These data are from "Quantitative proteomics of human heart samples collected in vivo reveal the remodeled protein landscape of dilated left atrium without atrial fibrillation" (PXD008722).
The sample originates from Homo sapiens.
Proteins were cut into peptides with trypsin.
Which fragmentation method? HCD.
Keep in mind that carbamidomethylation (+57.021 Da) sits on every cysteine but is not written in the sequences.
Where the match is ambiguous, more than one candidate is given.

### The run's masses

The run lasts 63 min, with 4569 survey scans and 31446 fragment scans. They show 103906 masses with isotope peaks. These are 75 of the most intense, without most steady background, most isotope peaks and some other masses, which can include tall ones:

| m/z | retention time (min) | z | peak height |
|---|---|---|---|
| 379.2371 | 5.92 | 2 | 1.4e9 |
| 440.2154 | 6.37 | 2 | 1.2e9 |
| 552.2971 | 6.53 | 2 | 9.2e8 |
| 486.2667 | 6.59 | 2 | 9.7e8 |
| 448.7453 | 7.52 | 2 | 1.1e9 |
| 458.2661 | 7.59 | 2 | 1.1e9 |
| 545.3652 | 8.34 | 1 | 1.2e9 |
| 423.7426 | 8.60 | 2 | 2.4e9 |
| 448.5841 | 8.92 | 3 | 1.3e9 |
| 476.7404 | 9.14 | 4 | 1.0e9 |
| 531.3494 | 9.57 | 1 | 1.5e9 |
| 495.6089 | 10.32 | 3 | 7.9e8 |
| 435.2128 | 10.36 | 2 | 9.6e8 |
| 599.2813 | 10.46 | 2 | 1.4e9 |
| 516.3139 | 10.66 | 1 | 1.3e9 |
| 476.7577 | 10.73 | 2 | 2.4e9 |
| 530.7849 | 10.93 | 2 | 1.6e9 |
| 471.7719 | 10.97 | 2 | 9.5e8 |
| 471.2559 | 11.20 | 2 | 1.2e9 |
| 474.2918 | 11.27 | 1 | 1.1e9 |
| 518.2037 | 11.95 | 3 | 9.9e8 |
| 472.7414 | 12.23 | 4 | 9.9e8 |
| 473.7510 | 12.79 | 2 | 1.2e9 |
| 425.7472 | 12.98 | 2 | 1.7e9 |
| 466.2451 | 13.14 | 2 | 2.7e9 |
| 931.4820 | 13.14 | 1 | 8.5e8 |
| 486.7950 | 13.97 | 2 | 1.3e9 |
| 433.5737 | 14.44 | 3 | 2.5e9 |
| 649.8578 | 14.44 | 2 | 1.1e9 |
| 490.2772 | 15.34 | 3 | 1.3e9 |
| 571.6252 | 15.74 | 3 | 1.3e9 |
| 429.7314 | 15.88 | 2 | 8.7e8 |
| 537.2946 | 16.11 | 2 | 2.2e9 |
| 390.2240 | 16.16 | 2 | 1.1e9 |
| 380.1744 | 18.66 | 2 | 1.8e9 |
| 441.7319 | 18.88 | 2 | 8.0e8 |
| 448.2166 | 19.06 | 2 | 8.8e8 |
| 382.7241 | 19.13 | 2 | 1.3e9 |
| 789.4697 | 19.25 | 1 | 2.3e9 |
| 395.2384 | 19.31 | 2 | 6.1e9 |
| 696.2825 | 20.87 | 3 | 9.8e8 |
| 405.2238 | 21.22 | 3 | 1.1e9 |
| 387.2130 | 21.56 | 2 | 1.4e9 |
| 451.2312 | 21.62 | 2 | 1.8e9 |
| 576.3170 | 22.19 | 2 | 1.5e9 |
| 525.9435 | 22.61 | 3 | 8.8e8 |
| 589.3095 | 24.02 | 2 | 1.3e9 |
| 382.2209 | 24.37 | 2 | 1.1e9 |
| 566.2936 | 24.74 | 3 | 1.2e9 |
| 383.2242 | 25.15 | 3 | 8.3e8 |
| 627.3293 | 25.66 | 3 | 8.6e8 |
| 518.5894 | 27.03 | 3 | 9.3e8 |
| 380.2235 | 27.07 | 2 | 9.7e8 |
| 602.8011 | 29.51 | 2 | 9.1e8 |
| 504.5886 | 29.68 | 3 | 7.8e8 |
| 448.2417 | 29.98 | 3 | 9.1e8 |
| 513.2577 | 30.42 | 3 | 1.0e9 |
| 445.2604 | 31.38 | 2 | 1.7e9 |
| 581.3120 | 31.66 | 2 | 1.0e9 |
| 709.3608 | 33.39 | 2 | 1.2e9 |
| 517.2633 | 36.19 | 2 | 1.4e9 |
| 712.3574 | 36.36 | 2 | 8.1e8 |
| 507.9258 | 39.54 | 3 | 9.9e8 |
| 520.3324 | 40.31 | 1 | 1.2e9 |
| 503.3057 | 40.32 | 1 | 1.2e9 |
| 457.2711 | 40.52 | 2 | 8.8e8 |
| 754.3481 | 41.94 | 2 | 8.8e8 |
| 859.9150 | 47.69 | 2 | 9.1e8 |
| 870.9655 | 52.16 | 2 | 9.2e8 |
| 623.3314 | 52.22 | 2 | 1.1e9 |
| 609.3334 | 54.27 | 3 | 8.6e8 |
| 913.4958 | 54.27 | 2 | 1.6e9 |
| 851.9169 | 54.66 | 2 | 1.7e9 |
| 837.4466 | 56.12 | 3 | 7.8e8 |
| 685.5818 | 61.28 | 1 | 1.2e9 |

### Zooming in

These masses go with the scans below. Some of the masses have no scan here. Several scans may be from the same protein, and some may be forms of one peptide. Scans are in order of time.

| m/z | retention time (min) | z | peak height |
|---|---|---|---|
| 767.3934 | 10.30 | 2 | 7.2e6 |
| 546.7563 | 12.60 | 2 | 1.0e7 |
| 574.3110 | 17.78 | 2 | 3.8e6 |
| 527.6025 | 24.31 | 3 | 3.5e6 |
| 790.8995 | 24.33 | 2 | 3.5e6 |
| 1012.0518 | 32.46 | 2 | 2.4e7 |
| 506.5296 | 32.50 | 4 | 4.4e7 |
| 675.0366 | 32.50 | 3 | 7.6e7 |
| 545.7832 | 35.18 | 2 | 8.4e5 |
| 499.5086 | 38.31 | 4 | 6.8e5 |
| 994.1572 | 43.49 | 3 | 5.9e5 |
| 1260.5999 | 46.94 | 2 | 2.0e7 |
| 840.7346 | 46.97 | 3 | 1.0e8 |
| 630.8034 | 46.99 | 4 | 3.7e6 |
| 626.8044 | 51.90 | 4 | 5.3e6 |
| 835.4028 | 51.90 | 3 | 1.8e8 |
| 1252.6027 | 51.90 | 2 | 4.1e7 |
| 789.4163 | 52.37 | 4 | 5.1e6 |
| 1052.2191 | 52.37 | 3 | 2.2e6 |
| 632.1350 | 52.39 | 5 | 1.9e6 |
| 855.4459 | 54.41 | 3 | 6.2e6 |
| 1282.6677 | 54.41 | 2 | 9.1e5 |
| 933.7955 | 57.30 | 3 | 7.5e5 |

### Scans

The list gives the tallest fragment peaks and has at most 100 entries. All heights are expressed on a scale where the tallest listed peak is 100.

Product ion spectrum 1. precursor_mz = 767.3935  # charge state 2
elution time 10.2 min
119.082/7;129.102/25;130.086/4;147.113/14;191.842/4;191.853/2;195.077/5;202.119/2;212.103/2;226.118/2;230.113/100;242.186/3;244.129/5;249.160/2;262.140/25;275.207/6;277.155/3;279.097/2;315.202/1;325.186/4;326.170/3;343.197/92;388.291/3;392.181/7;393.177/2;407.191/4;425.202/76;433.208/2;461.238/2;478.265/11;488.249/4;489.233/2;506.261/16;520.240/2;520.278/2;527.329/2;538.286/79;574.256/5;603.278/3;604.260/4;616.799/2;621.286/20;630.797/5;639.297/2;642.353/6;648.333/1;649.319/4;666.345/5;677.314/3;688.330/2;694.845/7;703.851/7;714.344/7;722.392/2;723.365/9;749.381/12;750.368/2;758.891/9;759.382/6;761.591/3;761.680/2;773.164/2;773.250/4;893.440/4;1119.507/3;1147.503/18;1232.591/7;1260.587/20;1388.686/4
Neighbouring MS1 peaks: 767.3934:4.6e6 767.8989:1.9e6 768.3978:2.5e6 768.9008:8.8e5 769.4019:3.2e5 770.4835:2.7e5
What each peak is: nothing assigned
Call: no reliable match

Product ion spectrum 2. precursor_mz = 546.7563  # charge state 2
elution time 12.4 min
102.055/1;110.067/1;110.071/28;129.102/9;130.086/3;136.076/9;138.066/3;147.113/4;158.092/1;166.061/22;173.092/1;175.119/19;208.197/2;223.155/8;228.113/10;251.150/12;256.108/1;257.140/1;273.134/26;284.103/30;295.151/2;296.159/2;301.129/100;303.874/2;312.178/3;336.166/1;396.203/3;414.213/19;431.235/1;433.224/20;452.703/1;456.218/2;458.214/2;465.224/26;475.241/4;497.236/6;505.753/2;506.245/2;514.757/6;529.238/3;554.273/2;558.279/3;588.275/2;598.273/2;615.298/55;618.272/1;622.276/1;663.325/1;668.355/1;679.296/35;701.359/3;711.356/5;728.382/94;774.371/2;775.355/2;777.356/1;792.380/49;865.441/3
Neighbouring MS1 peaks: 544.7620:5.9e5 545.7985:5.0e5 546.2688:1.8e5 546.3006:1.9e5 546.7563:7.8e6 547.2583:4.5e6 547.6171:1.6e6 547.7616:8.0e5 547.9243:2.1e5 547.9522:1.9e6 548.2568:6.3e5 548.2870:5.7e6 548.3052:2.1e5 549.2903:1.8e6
What each peak is: 110.071 = imm(H), 136.076 = imm(Y), 158.092 = y1-NH3, 175.119 = y1, 223.155 = int HL-CO, 251.150 = int HL, 273.134 = a2, 295.151 = y2-NH3, 301.129 = b2, 312.178 = y2, 396.203 = b3-H2O, 414.213 = b3, 433.224 = y7-CH4SO++, 458.214 = y3-NH3, 465.224 = y7++, 475.241 = y3, 514.757 = precursor-CH4SO++, 554.273 = b5-CH4SO, 558.279 = y4-CH4SO, 615.298 = y5-CH4SO, 618.272 = b5, 622.276 = y4, 679.296 = y5, 728.382 = y6-CH4SO, 775.355 = y6-NH3, 792.380 = y6, 865.441 = y7-CH4SO
Call: YHLGM[Oxidation]YHR (prob. 99%)
From: 2-oxoglutarate dehydrogenase complex component E1 (OGDH, Q02218)

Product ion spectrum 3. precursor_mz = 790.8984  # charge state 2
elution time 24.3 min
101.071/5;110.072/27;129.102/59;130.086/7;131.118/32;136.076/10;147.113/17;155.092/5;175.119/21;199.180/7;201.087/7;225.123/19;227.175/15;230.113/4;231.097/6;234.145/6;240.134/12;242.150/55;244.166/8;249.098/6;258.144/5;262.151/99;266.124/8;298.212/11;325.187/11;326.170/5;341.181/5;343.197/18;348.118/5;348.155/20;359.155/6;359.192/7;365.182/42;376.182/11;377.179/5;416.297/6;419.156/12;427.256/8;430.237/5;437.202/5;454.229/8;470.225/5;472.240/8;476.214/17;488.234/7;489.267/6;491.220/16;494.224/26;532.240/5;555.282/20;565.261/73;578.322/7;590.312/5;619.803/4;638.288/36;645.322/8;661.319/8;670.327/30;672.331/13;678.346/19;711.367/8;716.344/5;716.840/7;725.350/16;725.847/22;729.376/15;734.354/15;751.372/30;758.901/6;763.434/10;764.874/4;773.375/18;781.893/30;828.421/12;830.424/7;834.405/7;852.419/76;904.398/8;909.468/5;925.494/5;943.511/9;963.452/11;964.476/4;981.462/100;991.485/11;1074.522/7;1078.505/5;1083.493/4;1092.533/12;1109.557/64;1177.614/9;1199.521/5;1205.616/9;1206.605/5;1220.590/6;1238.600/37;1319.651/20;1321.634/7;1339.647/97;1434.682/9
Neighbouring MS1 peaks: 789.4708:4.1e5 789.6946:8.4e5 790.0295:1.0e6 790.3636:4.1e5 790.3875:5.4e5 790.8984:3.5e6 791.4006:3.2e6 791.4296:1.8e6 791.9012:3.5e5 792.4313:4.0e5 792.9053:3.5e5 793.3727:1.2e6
What each peak is: 101.071 = imm(Q), 175.119 = y1, 225.123 = b2-NH3, 230.113 = int QT, 231.097 = int TE, 240.134 = int EK-H2O, 242.150 = b2, 258.144 = int EK, 262.151 = y2, 325.187 = b3-H2O, 326.170 = b3-NH3, 341.181 = int TEK-H2O, 343.197 = b3, 359.155 = int QTE, 359.192 = int TEK, 377.179 = y3, 454.229 = b4-H2O, 472.240 = b4, 488.234 = int TEKE, 491.220 = y4, 555.282 = y9++, 619.803 = y10++, 638.288 = y5, 661.319 = y11-H2O++, 670.327 = y11++, 711.367 = b6-H2O, 725.350 = y12-H2O++, 725.847 = y12-NH3++, 729.376 = b6, 734.354 = y12++, 751.372 = y6, 781.893 = precursor-H2O++, 830.424 = b7, 834.405 = y7-H2O, 852.419 = y7, 925.494 = b8-H2O, 943.511 = b8, 963.452 = y8-H2O, 981.462 = y8, 1092.533 = y9-NH3, 1109.557 = y9, 1220.590 = y10-H2O, 1238.600 = y10, 1319.651 = b11, 1321.634 = y11-H2O, 1339.647 = y11
Call: LQTEKETLFNDSR (prob. 99%)
From: GRIP1-associated protein 1 (GRIPAP1, Q4V328)
Another precursor seems to contribute: LRTEGDGVYTLNDK [z=2] - 147.113 = y1, 376.182 = y3, 489.267 = y4, 590.312 = y5, 672.331 = b6, 828.421 = b8, 909.468 = y8, 991.485 = b9, 1205.616 = b11, 1434.682 = b13

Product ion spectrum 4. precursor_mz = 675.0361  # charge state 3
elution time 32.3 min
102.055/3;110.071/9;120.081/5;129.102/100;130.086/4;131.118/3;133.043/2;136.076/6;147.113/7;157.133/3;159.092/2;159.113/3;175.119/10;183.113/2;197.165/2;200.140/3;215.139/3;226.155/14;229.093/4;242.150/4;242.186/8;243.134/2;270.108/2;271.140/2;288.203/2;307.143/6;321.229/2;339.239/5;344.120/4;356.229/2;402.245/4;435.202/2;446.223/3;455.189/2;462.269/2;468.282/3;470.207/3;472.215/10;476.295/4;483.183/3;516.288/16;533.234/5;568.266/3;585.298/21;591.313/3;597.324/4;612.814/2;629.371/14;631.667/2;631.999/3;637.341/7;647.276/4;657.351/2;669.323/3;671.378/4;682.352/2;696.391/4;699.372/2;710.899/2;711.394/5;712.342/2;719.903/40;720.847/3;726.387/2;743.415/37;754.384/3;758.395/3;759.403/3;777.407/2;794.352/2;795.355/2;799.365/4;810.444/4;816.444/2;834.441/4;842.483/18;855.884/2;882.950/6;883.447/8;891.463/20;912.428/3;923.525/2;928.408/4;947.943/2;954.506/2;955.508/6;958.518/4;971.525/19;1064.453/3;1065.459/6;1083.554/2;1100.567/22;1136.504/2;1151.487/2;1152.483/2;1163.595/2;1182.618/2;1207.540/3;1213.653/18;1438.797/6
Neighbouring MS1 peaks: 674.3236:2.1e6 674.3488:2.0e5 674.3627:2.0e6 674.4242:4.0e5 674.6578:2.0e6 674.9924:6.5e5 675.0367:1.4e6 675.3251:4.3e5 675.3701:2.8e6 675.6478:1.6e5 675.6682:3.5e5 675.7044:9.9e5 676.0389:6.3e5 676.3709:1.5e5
What each peak is: 102.055 = imm(E), 175.119 = y1, 215.139 = int LE-CO, 226.155 = int PK, 229.093 = int NN, 242.186 = b2, 243.134 = int LE, 288.203 = y2, 339.239 = int PKL, 344.120 = int NND, 356.229 = b3, 402.245 = y3, 462.269 = b8++, 468.282 = int PKLE, 472.215 = int KNND, 516.288 = y4, 568.266 = b5-NH3, 585.298 = b5, 591.313 = b10++, 597.324 = int PKLEE, 629.371 = y5, 637.341 = y16+++, 671.378 = y11++, 682.352 = b6, 696.391 = int PKLEEV, 710.899 = y12-H2O++, 711.394 = y12-NH3++, 719.903 = y12++, 726.387 = y6-NH3, 743.415 = y6, 810.444 = b7, 834.441 = y14++, 842.483 = y7, 882.950 = y15-NH3++, 883.447 = y15-NH3++ iso1, 891.463 = y15++, 923.525 = b8, 954.506 = y8-NH3, 955.508 = y16++, 971.525 = y8, 1100.567 = y9, 1163.595 = b10-H2O, 1213.653 = y10, 1438.797 = y12
Call: IKNNDPKLEEVNLNNIR (prob. 99%)
From: Tropomodulin-1 (TMOD1, P28289)

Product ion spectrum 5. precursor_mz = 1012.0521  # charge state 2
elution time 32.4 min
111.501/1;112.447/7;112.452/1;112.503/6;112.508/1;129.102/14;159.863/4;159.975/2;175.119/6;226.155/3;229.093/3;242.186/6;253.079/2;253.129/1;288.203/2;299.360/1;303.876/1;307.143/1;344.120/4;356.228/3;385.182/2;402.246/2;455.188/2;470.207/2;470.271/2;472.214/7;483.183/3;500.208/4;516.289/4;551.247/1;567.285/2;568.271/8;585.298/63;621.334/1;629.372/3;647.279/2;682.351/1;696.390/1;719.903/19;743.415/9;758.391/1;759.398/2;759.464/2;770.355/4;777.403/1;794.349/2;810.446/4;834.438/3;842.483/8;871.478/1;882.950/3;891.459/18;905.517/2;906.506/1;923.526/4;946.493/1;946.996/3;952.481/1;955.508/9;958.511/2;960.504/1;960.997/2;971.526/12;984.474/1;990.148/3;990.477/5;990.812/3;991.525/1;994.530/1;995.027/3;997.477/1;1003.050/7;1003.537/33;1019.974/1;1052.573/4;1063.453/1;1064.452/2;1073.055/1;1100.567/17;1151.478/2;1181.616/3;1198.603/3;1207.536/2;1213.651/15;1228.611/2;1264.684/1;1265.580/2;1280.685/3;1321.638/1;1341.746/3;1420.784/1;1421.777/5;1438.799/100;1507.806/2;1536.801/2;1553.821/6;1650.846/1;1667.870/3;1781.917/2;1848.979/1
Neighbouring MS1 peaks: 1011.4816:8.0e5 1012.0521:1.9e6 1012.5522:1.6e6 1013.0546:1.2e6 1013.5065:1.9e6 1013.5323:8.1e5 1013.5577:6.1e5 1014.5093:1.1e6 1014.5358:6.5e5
The same neutral mass as scan 4, in a different charge state and at about the same time. Recurring here: scan 4's y8, y9, y10, y12, y12++, y14++, y15++ and y16++.
What each peak is: 175.119 = y1, 226.155 = int PK, 229.093 = int NN, 242.186 = b2, 288.203 = y2, 344.120 = int NND, 356.228 = b3, 402.246 = y3, 470.271 = b4, 472.214 = int KNND, 516.289 = y4, 567.285 = b5-H2O, 568.271 = b5-NH3, 585.298 = b5, 629.372 = y5, 682.351 = b6, 696.390 = int PKLEEV, 719.903 = y12++, 743.415 = y6, 810.446 = b7, 834.438 = y14++, 842.483 = y7, 882.950 = y15-NH3++, 891.459 = y15++, 905.517 = b8-H2O, 906.506 = b8-NH3, 923.526 = b8, 946.996 = y16-NH3++, 955.508 = y16++, 971.526 = y8, 1003.050 = precursor-H2O++, 1003.537 = precursor-NH3++, 1052.573 = b9, 1100.567 = y9, 1181.616 = b10, 1213.651 = y10, 1280.685 = b11, 1341.746 = y11, 1420.784 = y12-H2O, 1421.777 = y12-NH3, 1438.799 = y12, 1507.806 = b13, 1536.801 = y13-NH3, 1553.821 = y13, 1650.846 = y14-NH3, 1667.870 = y14, 1781.917 = y15, 1848.979 = b16
Call: IKNNDPKLEEVNLNNIR (prob. 99%)
From: Tropomodulin-1 (TMOD1, P28289)
Another precursor seems to contribute: IQLEHHISPGDFPDCQK [z=2] - 621.334 = b5, 647.279 = y5, 758.391 = b6, 794.349 = y6, 871.478 = b7, 958.511 = b8, 1063.453 = y9

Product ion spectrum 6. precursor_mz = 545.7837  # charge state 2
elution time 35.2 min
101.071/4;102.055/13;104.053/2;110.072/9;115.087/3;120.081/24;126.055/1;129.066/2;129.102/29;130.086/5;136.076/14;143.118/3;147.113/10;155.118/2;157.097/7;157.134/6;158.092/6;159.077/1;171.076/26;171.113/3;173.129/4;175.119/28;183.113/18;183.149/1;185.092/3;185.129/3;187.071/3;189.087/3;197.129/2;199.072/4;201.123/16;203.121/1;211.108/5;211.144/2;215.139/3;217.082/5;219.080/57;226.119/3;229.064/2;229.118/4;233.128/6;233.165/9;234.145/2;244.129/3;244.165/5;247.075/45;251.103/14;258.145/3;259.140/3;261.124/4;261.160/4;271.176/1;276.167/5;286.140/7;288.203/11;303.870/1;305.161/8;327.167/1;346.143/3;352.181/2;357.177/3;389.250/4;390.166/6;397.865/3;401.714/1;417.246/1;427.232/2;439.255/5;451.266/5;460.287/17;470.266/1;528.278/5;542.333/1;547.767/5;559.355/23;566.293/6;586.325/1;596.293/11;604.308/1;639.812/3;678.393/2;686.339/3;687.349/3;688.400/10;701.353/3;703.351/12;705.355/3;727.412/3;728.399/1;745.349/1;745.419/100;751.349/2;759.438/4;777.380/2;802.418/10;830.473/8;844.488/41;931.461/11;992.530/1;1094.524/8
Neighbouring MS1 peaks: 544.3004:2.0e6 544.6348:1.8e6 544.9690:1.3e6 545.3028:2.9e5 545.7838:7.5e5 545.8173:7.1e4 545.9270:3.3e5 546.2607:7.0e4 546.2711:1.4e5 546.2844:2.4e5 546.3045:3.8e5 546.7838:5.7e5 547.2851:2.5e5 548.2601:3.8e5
What each peak is: 104.053 = imm(M), 129.102 = int VG-CO, 143.118 = int VA-CO, 157.097 = int VG, 157.134 = int AI-CO, 158.092 = y1-NH3, 159.077 = int GQ[Deamidated]-CO, 171.113 = int VA, 175.119 = y1, 185.129 = int AI, 187.071 = int GQ[Deamidated], 197.129 = int IT-H2O, 201.123 = int Q[Deamidated]V-CO, 215.139 = int IT, 219.080 = a2, 229.064 = b2-H2O, 229.118 = int Q[Deamidated]V, 247.075 = b2, 259.140 = y2-NH3, 271.176 = y5-H2O++, 276.167 = y2, 286.140 = int VGQ[Deamidated], 346.143 = b3, 357.177 = int GQ[Deamidated]VA, 389.250 = y3, 460.287 = y4, 542.333 = y5-NH3, 559.355 = y5, 688.400 = y6, 727.412 = y7-H2O, 728.399 = y7-NH3, 745.419 = y7, 844.488 = y8
Call: DMVGQ[Deamidated]VAITR (prob. 99%)
From: 2-oxoglutarate dehydrogenase complex component E1 (OGDH, Q02218)

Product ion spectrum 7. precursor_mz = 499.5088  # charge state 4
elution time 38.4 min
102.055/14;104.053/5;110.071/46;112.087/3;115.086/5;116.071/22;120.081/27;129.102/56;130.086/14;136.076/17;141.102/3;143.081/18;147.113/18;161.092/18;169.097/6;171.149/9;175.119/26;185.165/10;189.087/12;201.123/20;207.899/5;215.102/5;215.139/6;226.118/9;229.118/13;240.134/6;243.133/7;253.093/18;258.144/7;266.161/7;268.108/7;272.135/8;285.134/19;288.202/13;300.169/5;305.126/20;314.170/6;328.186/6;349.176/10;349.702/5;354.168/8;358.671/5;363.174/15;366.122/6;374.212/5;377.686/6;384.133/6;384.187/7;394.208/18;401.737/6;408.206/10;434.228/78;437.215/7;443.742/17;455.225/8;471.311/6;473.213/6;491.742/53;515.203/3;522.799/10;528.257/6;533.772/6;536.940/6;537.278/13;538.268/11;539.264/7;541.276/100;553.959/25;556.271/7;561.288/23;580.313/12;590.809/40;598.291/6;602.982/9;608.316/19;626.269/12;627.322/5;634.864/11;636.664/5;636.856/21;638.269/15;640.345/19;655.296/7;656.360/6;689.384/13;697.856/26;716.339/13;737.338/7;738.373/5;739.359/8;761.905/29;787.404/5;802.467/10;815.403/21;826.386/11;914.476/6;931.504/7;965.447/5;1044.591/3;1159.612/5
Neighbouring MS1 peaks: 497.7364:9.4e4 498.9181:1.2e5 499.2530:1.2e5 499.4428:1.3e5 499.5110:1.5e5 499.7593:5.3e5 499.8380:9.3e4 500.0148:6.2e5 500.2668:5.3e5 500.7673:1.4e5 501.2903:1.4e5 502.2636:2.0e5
What each peak is: nothing assigned
Call: unassigned

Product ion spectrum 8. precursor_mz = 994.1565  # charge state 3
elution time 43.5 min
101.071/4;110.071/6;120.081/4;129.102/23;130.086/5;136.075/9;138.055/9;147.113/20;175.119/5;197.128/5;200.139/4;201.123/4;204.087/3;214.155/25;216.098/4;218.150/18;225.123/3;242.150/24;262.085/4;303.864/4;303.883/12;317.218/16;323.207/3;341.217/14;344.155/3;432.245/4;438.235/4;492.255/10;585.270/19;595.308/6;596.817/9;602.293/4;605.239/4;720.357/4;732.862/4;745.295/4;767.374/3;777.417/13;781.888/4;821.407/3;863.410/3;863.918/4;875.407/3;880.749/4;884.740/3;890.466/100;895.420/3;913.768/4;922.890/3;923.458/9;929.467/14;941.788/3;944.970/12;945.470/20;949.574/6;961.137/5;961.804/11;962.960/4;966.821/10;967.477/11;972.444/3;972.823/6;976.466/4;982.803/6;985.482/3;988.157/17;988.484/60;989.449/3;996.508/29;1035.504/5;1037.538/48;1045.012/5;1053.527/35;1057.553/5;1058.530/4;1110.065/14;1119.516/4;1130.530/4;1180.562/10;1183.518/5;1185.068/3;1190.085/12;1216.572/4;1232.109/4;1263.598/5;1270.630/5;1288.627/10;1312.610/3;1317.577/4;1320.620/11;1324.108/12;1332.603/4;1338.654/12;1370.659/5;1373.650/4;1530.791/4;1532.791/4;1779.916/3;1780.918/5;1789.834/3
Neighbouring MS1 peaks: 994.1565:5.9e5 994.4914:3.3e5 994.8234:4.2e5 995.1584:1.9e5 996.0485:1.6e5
What each peak is: 101.071 = a1, 129.102 = y1-H2O, 130.086 = y1-NH3, 136.075 = imm(Y), 147.113 = y1, 200.139 = y2-H2O, 201.123 = y2-NH3, 214.155 = a2, 218.150 = y2, 225.123 = b2-NH3, 242.150 = b2, 262.085 = int NM[Oxidation], 317.218 = y3, 323.207 = b3-H2O, 341.217 = b3, 432.245 = y4, 438.235 = b4-NH3, 585.270 = b5-NH3, 595.308 = y5, 602.293 = b5, 745.295 = b6-NH3, 777.417 = y13++, 875.407 = b7, 880.749 = y22+++, 890.466 = y15++, 913.768 = y23+++, 972.823 = precursor-CH4SO+++, 988.157 = precursor-H2O+++, 988.484 = precursor-NH3+++, 989.449 = b8, 996.508 = y17++, 1045.012 = y18-NH3++, 1053.527 = y18++, 1057.553 = y9, 1110.065 = y19++, 1183.518 = b10-H2O, 1185.068 = b20-NH3++, 1190.085 = y20++, 1263.598 = y21++, 1288.627 = y22-CH4SO++, 1320.620 = y22++, 1324.108 = b22-NH3++, 1373.650 = b23-NH3++, 1779.916 = y15, 1780.918 = y15 iso1
Call: QLVNM[Oxidation]CINPDPEKRPDVTYVYDVAK (prob. 99%)
From: Serine/threonine-protein kinase Nek7 (NEK7, Q8TDX7)

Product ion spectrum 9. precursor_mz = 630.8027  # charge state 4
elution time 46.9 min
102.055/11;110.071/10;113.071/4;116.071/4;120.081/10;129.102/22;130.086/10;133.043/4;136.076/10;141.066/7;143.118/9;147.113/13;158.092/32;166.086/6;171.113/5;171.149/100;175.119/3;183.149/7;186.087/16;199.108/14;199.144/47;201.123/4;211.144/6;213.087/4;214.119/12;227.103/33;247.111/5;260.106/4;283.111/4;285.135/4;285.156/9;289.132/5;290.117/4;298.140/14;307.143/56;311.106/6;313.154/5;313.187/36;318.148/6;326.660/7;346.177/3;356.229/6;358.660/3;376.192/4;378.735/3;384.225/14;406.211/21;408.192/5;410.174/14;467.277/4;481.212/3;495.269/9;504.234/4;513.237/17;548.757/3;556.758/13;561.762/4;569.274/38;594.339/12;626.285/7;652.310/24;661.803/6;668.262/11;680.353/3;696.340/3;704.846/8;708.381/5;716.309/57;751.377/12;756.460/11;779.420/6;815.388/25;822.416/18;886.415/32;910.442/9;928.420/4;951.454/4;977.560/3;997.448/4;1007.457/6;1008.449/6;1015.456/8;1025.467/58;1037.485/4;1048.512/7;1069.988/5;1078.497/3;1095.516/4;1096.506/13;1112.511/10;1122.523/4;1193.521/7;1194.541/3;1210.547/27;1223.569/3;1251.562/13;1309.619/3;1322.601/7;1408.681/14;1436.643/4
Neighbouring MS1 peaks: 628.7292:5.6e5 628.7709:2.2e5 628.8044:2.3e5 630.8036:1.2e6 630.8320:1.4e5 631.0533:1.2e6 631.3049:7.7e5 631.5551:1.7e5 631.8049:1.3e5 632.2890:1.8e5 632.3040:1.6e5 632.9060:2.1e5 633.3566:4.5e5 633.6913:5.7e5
What each peak is: 102.055 = imm(E), 110.071 = imm(H), 120.081 = imm(F), 129.102 = y1-H2O, 130.086 = y1-NH3, 133.043 = imm(C(cam)), 136.076 = imm(Y), 143.118 = int AV-CO, 147.113 = y1, 158.092 = int NA-CO, 171.113 = int AV, 171.149 = a2, 183.149 = int PI-CO, 186.087 = int NA, 199.108 = int PE-CO, 199.144 = b2, 211.144 = int PI, 213.087 = int DP, 214.119 = int VN, 227.103 = int PE, 247.111 = int VM[Oxidation], 260.106 = int VC, 283.111 = int M[Oxidation]Y-CO, 285.135 = int FH, 285.156 = int VNA, 289.132 = y2-H2O, 290.117 = y2-NH3, 298.140 = int PEA, 307.143 = y2, 311.106 = int M[Oxidation]Y, 313.187 = b3, 318.148 = int AVM[Oxidation], 326.660 = y5-CH4SO++, 356.229 = a4, 358.660 = y5++, 376.192 = y6-CH4SO++, 384.225 = b4, 406.211 = y3, 408.192 = y6++, 410.174 = int VM[Oxidation]Y, 481.212 = int AVM[Oxidation]Y, 495.269 = int PIFH, 556.758 = y9++, 569.274 = y4, 594.339 = int PIFHV, 652.310 = y5-CH4SO, 704.846 = b13++, 708.381 = int PIFHVN, 716.309 = y5, 751.377 = y6-CH4SO, 822.416 = y7-CH4SO, 886.415 = y7, 951.454 = y8-CH4SO, 977.560 = b9, 997.448 = y8-H2O, 1015.456 = y8, 1048.512 = y9-CH4SO, 1112.511 = y9, 1408.681 = b13
Call: VVNAPIFHVNSDDPEAVM[Oxidation]YVCK (prob. 99%)
From: 2-oxoglutarate dehydrogenase complex component E1 (OGDH, Q02218)

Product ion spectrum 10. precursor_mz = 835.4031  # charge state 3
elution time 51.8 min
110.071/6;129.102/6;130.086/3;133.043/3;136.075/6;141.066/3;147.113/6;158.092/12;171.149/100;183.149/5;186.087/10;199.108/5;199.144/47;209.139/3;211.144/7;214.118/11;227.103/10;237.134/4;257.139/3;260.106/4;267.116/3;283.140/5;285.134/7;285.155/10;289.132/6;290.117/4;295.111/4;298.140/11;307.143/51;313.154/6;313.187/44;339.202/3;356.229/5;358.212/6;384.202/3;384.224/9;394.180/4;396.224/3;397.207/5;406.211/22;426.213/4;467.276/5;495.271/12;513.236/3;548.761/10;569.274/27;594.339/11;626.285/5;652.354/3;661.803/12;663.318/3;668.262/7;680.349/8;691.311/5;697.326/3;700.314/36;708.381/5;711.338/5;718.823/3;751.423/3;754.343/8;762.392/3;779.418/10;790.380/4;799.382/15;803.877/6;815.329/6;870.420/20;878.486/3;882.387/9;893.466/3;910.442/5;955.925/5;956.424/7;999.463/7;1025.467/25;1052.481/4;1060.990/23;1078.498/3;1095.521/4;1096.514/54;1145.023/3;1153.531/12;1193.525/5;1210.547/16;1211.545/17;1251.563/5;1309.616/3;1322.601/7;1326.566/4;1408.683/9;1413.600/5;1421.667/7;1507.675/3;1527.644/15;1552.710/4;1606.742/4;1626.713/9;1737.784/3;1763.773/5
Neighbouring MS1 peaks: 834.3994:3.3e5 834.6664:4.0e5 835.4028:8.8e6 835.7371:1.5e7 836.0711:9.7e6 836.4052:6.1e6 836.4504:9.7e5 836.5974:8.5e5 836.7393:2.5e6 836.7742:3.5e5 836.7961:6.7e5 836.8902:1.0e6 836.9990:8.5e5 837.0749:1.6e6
Against scan 9, this peptide measures about 15.99 Da lighter. Shared peaks include scan 9's b2, b3, b4, b13, y1, y2, y3 and y4. Moved by the same mass, divided by the ion's charge: scan 9's y5 to 700.314, y7 to 870.420, y8 to 999.463, y9 to 1096.514, y9++ to 548.761.
What each peak is: 110.071 = imm(H), 129.102 = y1-H2O, 130.086 = y1-NH3, 133.043 = imm(C(cam)), 136.075 = imm(Y), 147.113 = y1, 158.092 = int NA-CO, 171.149 = a2, 183.149 = int PI-CO, 186.087 = int NA, 199.108 = int PE-CO, 199.144 = b2, 209.139 = int HV-CO, 211.144 = int PI, 214.118 = int VN, 227.103 = int PE, 237.134 = int HV, 257.139 = int FH-CO, 260.106 = int VC, 267.116 = int MY-CO, 283.140 = int NAP, 285.134 = int FH, 285.155 = int VNA, 289.132 = y2-H2O, 290.117 = y2-NH3, 295.111 = int MY, 298.140 = int PEA, 307.143 = y2, 313.187 = b3, 356.229 = a4, 358.212 = int PIF, 384.202 = int FHV, 384.224 = b4, 394.180 = int VMY, 396.224 = int NAPI, 397.207 = int PEAV, 406.211 = y3, 495.271 = int PIFH, 548.761 = y9++, 569.274 = y4, 594.339 = int PIFHV, 691.311 = int PEAVMY, 700.314 = y5, 708.381 = int PIFHVN, 799.382 = y6, 870.420 = y7, 878.486 = b8, 882.387 = y15++, 955.925 = y16++, 956.424 = y16++ iso1, 999.463 = y8, 1052.481 = y18-NH3++, 1060.990 = y18++, 1078.498 = y9-H2O, 1096.514 = y9, 1145.023 = y20-NH3++, 1153.531 = y20++, 1193.525 = y10-H2O, 1211.545 = y10, 1326.566 = y11, 1408.683 = b13, 1413.600 = y12, 1527.644 = y13, 1626.713 = y14, 1763.773 = y15
Call: VVNAPIFHVNSDDPEAVMYVCK (prob. 99%)
From: 2-oxoglutarate dehydrogenase complex component E1 (OGDH, Q02218)

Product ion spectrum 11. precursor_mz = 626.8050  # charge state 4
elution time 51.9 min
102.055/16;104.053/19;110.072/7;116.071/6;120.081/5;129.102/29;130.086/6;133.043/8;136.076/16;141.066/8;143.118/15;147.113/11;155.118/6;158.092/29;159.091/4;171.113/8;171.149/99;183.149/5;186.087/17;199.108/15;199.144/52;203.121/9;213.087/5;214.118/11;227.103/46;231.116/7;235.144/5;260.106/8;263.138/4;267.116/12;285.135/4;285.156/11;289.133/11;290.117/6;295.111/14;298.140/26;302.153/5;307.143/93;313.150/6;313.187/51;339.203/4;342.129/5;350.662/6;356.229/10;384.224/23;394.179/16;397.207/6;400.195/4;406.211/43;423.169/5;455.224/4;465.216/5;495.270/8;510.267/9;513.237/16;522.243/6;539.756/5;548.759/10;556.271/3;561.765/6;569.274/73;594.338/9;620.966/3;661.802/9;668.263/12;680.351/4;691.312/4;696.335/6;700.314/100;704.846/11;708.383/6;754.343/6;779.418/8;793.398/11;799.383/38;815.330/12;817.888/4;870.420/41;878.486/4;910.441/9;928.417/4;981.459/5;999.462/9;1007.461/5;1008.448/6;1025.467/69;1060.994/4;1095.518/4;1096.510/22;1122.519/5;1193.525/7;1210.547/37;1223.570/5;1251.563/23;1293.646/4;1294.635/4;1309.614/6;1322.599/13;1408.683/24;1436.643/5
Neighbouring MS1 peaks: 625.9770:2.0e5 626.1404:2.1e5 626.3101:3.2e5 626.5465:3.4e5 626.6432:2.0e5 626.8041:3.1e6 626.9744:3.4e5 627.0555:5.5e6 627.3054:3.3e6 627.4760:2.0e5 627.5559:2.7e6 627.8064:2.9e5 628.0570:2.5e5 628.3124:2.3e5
Same neutral mass as scan 10, at another charge and at about the same time. Recurring here: scan 10's y4, y5, y6, y7, y8, y9, y9++ and y18++.
What each peak is: 102.055 = imm(E), 104.053 = imm(M), 110.072 = imm(H), 120.081 = imm(F), 129.102 = y1-H2O, 130.086 = y1-NH3, 133.043 = imm(C(cam)), 136.076 = imm(Y), 143.118 = int AV-CO, 147.113 = y1, 158.092 = int NA-CO, 171.113 = int AV, 171.149 = a2, 186.087 = int NA, 199.108 = int PE-CO, 199.144 = b2, 203.121 = int VM-CO, 213.087 = int DP, 214.118 = int VN, 227.103 = int PE, 231.116 = int VM, 235.144 = int YV-CO, 260.106 = int VC, 263.138 = int YV, 267.116 = int MY-CO, 285.135 = int FH, 285.156 = int VNA, 289.133 = y2-H2O, 290.117 = y2-NH3, 295.111 = int MY, 298.140 = int PEA, 302.153 = int AVM, 307.143 = y2, 313.187 = b3, 342.129 = int DPE, 350.662 = y5++, 356.229 = a4, 384.224 = b4, 394.179 = int VMY, 397.207 = int PEAV, 400.195 = y6++, 406.211 = y3, 423.169 = int YVC, 465.216 = int AVMY, 495.270 = int PIFH, 539.756 = y9-H2O++, 548.759 = y9++, 569.274 = y4, 594.338 = int PIFHV, 691.312 = int PEAVMY, 696.335 = b13-NH3++, 700.314 = y5, 704.846 = b13++, 708.383 = int PIFHVN, 799.383 = y6, 817.888 = b15++, 870.420 = y7, 878.486 = b8, 981.459 = y8-H2O, 999.462 = y8, 1060.994 = y18++, 1096.510 = y9, 1193.525 = y10-H2O, 1293.646 = b12, 1408.683 = b13
Call: VVNAPIFHVNSDDPEAVMYVCK (prob. 99%)
From: 2-oxoglutarate dehydrogenase complex component E1 (OGDH, Q02218)

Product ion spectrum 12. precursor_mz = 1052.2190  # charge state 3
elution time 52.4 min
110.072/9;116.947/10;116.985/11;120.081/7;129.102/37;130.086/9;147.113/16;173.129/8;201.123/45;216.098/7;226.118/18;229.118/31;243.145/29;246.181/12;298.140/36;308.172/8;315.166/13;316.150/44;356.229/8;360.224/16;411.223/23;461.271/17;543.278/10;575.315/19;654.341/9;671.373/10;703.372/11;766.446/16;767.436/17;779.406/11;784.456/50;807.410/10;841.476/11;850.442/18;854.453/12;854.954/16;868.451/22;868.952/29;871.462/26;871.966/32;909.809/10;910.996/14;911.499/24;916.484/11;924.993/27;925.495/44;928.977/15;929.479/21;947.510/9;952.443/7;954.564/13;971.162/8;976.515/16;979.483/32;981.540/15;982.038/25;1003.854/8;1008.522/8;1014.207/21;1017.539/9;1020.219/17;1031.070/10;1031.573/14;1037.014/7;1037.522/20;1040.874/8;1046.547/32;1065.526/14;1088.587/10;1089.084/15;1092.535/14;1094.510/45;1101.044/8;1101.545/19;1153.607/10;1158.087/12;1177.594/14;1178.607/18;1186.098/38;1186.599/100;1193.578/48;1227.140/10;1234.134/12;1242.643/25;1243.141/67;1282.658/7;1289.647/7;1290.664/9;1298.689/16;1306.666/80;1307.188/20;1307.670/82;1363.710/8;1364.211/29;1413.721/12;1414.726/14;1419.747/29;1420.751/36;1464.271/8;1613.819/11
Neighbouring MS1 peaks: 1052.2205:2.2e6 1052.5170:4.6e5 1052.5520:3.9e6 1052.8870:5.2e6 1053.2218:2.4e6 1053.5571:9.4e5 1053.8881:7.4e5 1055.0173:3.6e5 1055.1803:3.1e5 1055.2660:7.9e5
What each peak is: 110.072 = imm(H), 120.081 = imm(F), 129.102 = y1-H2O, 130.086 = y1-NH3, 147.113 = y1, 201.123 = a2, 216.098 = int NT, 229.118 = b2, 243.145 = int NK, 246.181 = y2, 298.140 = b3-H2O, 308.172 = int GHI, 315.166 = int SLN, 316.150 = b3, 356.229 = int LNK, 360.224 = y3, 411.223 = b4-H2O, 461.271 = y4, 543.278 = b5, 575.315 = y5, 654.341 = b6-NH3, 671.373 = b6, 703.372 = y6, 766.446 = b7-H2O, 767.436 = b7-NH3, 784.456 = b7, 807.410 = y14++, 841.476 = b8, 850.442 = y7, 868.451 = b16++, 868.952 = b16++ iso1, 871.462 = y15++, 871.966 = y15++ iso1, 916.484 = b17-NH3++, 924.993 = b17++, 925.495 = b17++ iso1, 928.977 = y16++, 929.479 = y16++ iso1, 954.564 = b9, 979.483 = y8, 981.540 = b18++, 982.038 = b18++ iso1, 1031.070 = b19++, 1031.573 = b19++ iso1, 1037.014 = y18++, 1046.547 = precursor-NH3+++, 1088.587 = b20++, 1089.084 = b20++ iso1, 1092.535 = y19-NH3++, 1094.510 = y9, 1101.044 = y19++, 1101.545 = y19++ iso1, 1177.594 = y21-NH3++, 1186.098 = y21++, 1186.599 = y21++ iso1, 1193.578 = y10, 1234.134 = y22-NH3++, 1242.643 = y22++, 1243.141 = y22++ iso1, 1289.647 = y11-NH3, 1290.664 = b23++, 1298.689 = b12, 1306.666 = y11, 1307.670 = y11 iso1, 1363.710 = y24++, 1413.721 = b13, 1414.726 = b13 iso1, 1419.747 = y12, 1420.751 = y12 iso1, 1613.819 = y14
Call: DLSLNKLGIQTDDKGHIIVDEFQNTNVK (prob. 99%)
From: Glutathione reductase, mitochondrial (GSR, P00390)

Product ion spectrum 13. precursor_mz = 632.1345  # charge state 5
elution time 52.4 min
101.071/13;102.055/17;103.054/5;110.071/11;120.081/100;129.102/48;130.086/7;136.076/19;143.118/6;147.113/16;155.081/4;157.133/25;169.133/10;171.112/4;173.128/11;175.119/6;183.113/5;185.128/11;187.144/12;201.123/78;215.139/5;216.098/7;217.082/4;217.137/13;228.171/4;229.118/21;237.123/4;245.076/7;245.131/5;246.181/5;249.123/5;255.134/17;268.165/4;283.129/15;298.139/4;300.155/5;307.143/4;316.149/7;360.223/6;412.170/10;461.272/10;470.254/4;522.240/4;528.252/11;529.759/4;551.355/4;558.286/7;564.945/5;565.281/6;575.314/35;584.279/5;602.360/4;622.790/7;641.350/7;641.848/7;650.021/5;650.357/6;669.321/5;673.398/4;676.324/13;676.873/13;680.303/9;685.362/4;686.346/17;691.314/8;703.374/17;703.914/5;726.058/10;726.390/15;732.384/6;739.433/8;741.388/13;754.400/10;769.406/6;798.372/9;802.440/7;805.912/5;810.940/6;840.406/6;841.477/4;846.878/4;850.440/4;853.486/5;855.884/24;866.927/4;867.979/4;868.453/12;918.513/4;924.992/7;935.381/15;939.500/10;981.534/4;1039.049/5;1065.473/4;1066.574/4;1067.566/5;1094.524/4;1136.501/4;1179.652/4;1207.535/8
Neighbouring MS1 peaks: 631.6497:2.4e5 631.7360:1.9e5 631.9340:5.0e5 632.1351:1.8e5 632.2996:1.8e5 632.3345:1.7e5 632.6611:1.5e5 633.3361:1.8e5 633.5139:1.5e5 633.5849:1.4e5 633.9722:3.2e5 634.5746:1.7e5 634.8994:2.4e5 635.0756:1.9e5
What each peak is: 101.071 = imm(Q), 102.055 = imm(E), 110.071 = imm(H), 120.081 = imm(F), 129.102 = y1-H2O, 130.086 = y1-NH3, 147.113 = y1, 201.123 = a2, 228.171 = y2-H2O, 229.118 = b2, 246.181 = y2, 298.139 = b3-H2O, 316.149 = b3, 360.223 = y3, 461.272 = y4, 558.286 = y5-NH3, 575.314 = y5, 685.362 = y6-H2O, 686.346 = y6-NH3, 703.374 = y6, 726.058 = b20+++, 726.390 = b20+++ iso1, 841.477 = b8, 850.440 = y7, 868.453 = b16++, 924.992 = b17++, 981.534 = b18++
Call: DLSLNKLGIQTDDKGHIIVDEFQNTNVK as its M+2 isotope (prob. 99%)
From: Glutathione reductase, mitochondrial (GSR, P00390)

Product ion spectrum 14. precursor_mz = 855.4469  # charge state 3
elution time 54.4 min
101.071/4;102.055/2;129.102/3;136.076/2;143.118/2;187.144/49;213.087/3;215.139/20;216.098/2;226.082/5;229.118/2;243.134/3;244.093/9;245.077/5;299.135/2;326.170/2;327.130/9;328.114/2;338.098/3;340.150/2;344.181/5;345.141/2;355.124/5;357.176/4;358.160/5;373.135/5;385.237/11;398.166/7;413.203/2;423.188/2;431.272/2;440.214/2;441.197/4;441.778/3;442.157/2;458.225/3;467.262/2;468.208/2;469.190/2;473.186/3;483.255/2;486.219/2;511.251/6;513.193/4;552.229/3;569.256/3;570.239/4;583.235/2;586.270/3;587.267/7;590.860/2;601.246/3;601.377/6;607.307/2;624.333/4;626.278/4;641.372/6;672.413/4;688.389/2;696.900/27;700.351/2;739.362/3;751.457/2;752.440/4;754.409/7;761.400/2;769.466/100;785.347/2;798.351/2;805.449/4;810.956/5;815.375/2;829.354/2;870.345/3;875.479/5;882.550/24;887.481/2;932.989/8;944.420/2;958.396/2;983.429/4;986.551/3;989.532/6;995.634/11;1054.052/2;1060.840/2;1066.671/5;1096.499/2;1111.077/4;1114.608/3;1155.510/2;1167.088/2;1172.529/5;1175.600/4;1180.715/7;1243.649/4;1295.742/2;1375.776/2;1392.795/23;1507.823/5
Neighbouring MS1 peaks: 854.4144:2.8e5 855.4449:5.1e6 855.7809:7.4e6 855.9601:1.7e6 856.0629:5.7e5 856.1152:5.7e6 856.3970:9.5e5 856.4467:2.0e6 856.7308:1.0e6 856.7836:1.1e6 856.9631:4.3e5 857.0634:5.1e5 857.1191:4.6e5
What each peak is: 101.071 = imm(Q), 102.055 = imm(E), 129.102 = y1-H2O, 187.144 = a2, 213.087 = int DP, 215.139 = b2, 216.098 = int EN-CO, 226.082 = int EN-H2O, 229.118 = int LD, 243.134 = int LE, 244.093 = int EN, 245.077 = int DE, 326.170 = b3-H2O, 327.130 = int PDN, 328.114 = int DPD, 340.150 = int ELD-H2O, 344.181 = b3, 355.124 = int ENE-H2O, 357.176 = int LEN, 358.160 = int ELD, 373.135 = int ENE, 385.237 = y7++, 398.166 = int PDNA, 431.272 = y3, 440.214 = b4-H2O, 441.197 = b4-NH3, 441.778 = y8++, 442.157 = int DPDN, 458.225 = b4, 473.186 = int DELD, 486.219 = int LENE, 511.251 = int PDNAL, 569.256 = b5-H2O, 570.239 = b5-NH3, 587.267 = b5, 590.860 = y11++, 601.377 = y5, 624.333 = int PDNALL, 672.413 = y6, 688.389 = y13-NH3++, 696.900 = y13++, 700.351 = b6, 752.440 = y7-NH3, 754.409 = y14++, 769.466 = y7, 798.351 = b7-NH3, 810.956 = y15++, 815.375 = b7, 875.479 = y16++, 882.550 = y8, 932.989 = y17++, 944.420 = b8, 989.532 = y18++, 995.634 = y9, 1054.052 = y19++, 1066.671 = y10, 1111.077 = y20++, 1155.510 = b10-NH3, 1167.088 = y21-NH3++, 1172.529 = b10, 1175.600 = y21++, 1180.715 = y11, 1295.742 = y12, 1375.776 = y13-NH3, 1392.795 = y13, 1507.823 = y14
Call: TLENELDELDPDNALLPAGLRQK (prob. 99%)
From: Tropomodulin-1 (TMOD1, P28289)

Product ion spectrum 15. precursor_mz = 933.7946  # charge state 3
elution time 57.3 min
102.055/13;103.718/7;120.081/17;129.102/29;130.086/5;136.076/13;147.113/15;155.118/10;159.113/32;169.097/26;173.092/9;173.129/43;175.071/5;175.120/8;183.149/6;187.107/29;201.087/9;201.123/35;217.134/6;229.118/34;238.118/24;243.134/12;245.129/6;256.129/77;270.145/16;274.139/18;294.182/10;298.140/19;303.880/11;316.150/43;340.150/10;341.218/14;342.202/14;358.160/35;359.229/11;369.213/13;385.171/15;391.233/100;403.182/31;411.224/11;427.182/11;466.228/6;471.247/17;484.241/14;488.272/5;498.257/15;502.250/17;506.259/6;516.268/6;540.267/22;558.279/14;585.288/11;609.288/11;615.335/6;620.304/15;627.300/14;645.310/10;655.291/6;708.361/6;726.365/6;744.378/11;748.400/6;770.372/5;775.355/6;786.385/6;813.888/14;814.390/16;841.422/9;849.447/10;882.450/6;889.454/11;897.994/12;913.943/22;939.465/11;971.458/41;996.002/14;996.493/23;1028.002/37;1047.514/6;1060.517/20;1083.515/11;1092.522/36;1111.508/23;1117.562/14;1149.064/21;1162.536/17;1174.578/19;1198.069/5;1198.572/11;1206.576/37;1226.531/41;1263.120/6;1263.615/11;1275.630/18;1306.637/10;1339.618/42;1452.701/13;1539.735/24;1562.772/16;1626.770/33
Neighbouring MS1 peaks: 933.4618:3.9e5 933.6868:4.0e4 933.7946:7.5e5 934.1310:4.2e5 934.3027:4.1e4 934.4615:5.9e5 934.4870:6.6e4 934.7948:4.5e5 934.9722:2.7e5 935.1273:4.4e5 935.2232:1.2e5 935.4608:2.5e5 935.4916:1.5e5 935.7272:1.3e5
What each peak is: 102.055 = imm(E), 120.081 = imm(F), 129.102 = y1-H2O, 130.086 = y1-NH3, 147.113 = y1, 159.113 = a2, 169.097 = b2-H2O, 173.129 = int SI-CO, 175.071 = int SS, 187.107 = b2, 201.123 = int SI, 217.134 = int PF-CO, 229.118 = int ID, 243.134 = int LE, 245.129 = int PF, 256.129 = b3-H2O, 274.139 = b3, 294.182 = y2, 298.140 = int SID-H2O, 316.150 = int SID, 340.150 = int DLE-H2O, 342.202 = int IDL, 358.160 = int DLE, 369.213 = b4-H2O, 391.233 = y3, 403.182 = int SSID, 471.247 = int IDLE, 484.241 = b5-H2O, 502.250 = b5, 506.259 = y4, 615.335 = b6, 620.304 = y5, 726.365 = b7-H2O, 744.378 = b7, 748.400 = y6, 770.372 = y13++, 813.888 = y14++, 814.390 = y14++ iso1, 849.447 = y7, 913.943 = y16++, 939.465 = y17-CH4SO++, 971.458 = y17++, 996.002 = y18-CH4SO++, 1028.002 = y18++, 1047.514 = y9-CH4SO, 1060.517 = y19-CH4SO++, 1083.515 = y19-H2O++, 1092.522 = y19++, 1111.508 = y9, 1149.064 = y20++, 1162.536 = y10-CH4SO, 1174.578 = y21-CH4SO++, 1198.069 = y21-NH3++, 1198.572 = y21-NH3++ iso1, 1206.576 = y21++, 1226.531 = y10, 1263.120 = y22++, 1263.615 = y22++ iso1, 1306.637 = y23++, 1339.618 = y11, 1452.701 = y12, 1539.735 = y13, 1562.772 = y14-CH4SO, 1626.770 = y14
Call: VSSIDLEIDSLSSLLDDM[Oxidation]TKNDPFK as its M+1 isotope (prob. 99%)
From: Zyxin (ZYX, Q15942)

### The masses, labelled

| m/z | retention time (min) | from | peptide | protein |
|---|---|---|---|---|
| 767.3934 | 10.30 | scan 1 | not assigned | - |
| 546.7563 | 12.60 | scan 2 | YHLGM[Oxidation]YHR | OGDH |
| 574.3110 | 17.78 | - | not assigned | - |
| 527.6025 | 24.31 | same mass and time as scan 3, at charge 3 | LQTEKETLFNDSR | GRIPAP1 |
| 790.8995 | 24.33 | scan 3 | LQTEKETLFNDSR | GRIPAP1 |
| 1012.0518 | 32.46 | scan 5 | IKNNDPKLEEVNLNNIR | TMOD1 |
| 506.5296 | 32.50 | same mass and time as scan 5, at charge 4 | IKNNDPKLEEVNLNNIR | TMOD1 |
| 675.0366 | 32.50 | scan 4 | IKNNDPKLEEVNLNNIR | TMOD1 |
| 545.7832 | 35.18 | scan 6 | DMVGQ[Deamidated]VAITR | OGDH |
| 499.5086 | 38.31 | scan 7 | not assigned | - |
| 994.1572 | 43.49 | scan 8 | QLVNM[Oxidation]CINPDPEKRPDVTYVYDVAK | NEK7 |
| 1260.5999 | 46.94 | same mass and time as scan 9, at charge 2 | VVNAPIFHVNSDDPEAVM[Oxidation]YVCK | OGDH |
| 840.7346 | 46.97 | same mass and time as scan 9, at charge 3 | VVNAPIFHVNSDDPEAVM[Oxidation]YVCK | OGDH |
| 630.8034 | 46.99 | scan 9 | VVNAPIFHVNSDDPEAVM[Oxidation]YVCK | OGDH |
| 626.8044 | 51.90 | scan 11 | VVNAPIFHVNSDDPEAVMYVCK | OGDH |
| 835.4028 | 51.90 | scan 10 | VVNAPIFHVNSDDPEAVMYVCK | OGDH |
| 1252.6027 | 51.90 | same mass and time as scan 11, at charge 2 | VVNAPIFHVNSDDPEAVMYVCK | OGDH |
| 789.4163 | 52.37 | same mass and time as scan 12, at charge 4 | DLSLNKLGIQTDDKGHIIVDEFQNTNVK | GSR |
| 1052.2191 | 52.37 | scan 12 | DLSLNKLGIQTDDKGHIIVDEFQNTNVK | GSR |
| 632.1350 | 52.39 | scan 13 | DLSLNKLGIQTDDKGHIIVDEFQNTNVK as its M+2 isotope | GSR |
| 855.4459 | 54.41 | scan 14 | TLENELDELDPDNALLPAGLRQK | TMOD1 |
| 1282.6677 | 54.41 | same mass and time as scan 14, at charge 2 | TLENELDELDPDNALLPAGLRQK | TMOD1 |
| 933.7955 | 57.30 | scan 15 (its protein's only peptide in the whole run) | VSSIDLEIDSLSSLLDDM[Oxidation]TKNDPFK as its M+1 isotope | ZYX (rests on one peptide) |

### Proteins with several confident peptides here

- Scans 2, 6, 9, 10 and 11: 3 peptides of 2-oxoglutarate dehydrogenase complex component E1 (OGDH, Q02218). These scans cover residues 349-356, 467-488 and 920-929 of its 1023 residues.
- Scans 4, 5 and 14: 2 peptides of Tropomodulin-1 (TMOD1, P28289). These scans cover residues 29-51 and 190-206 of its 359 residues.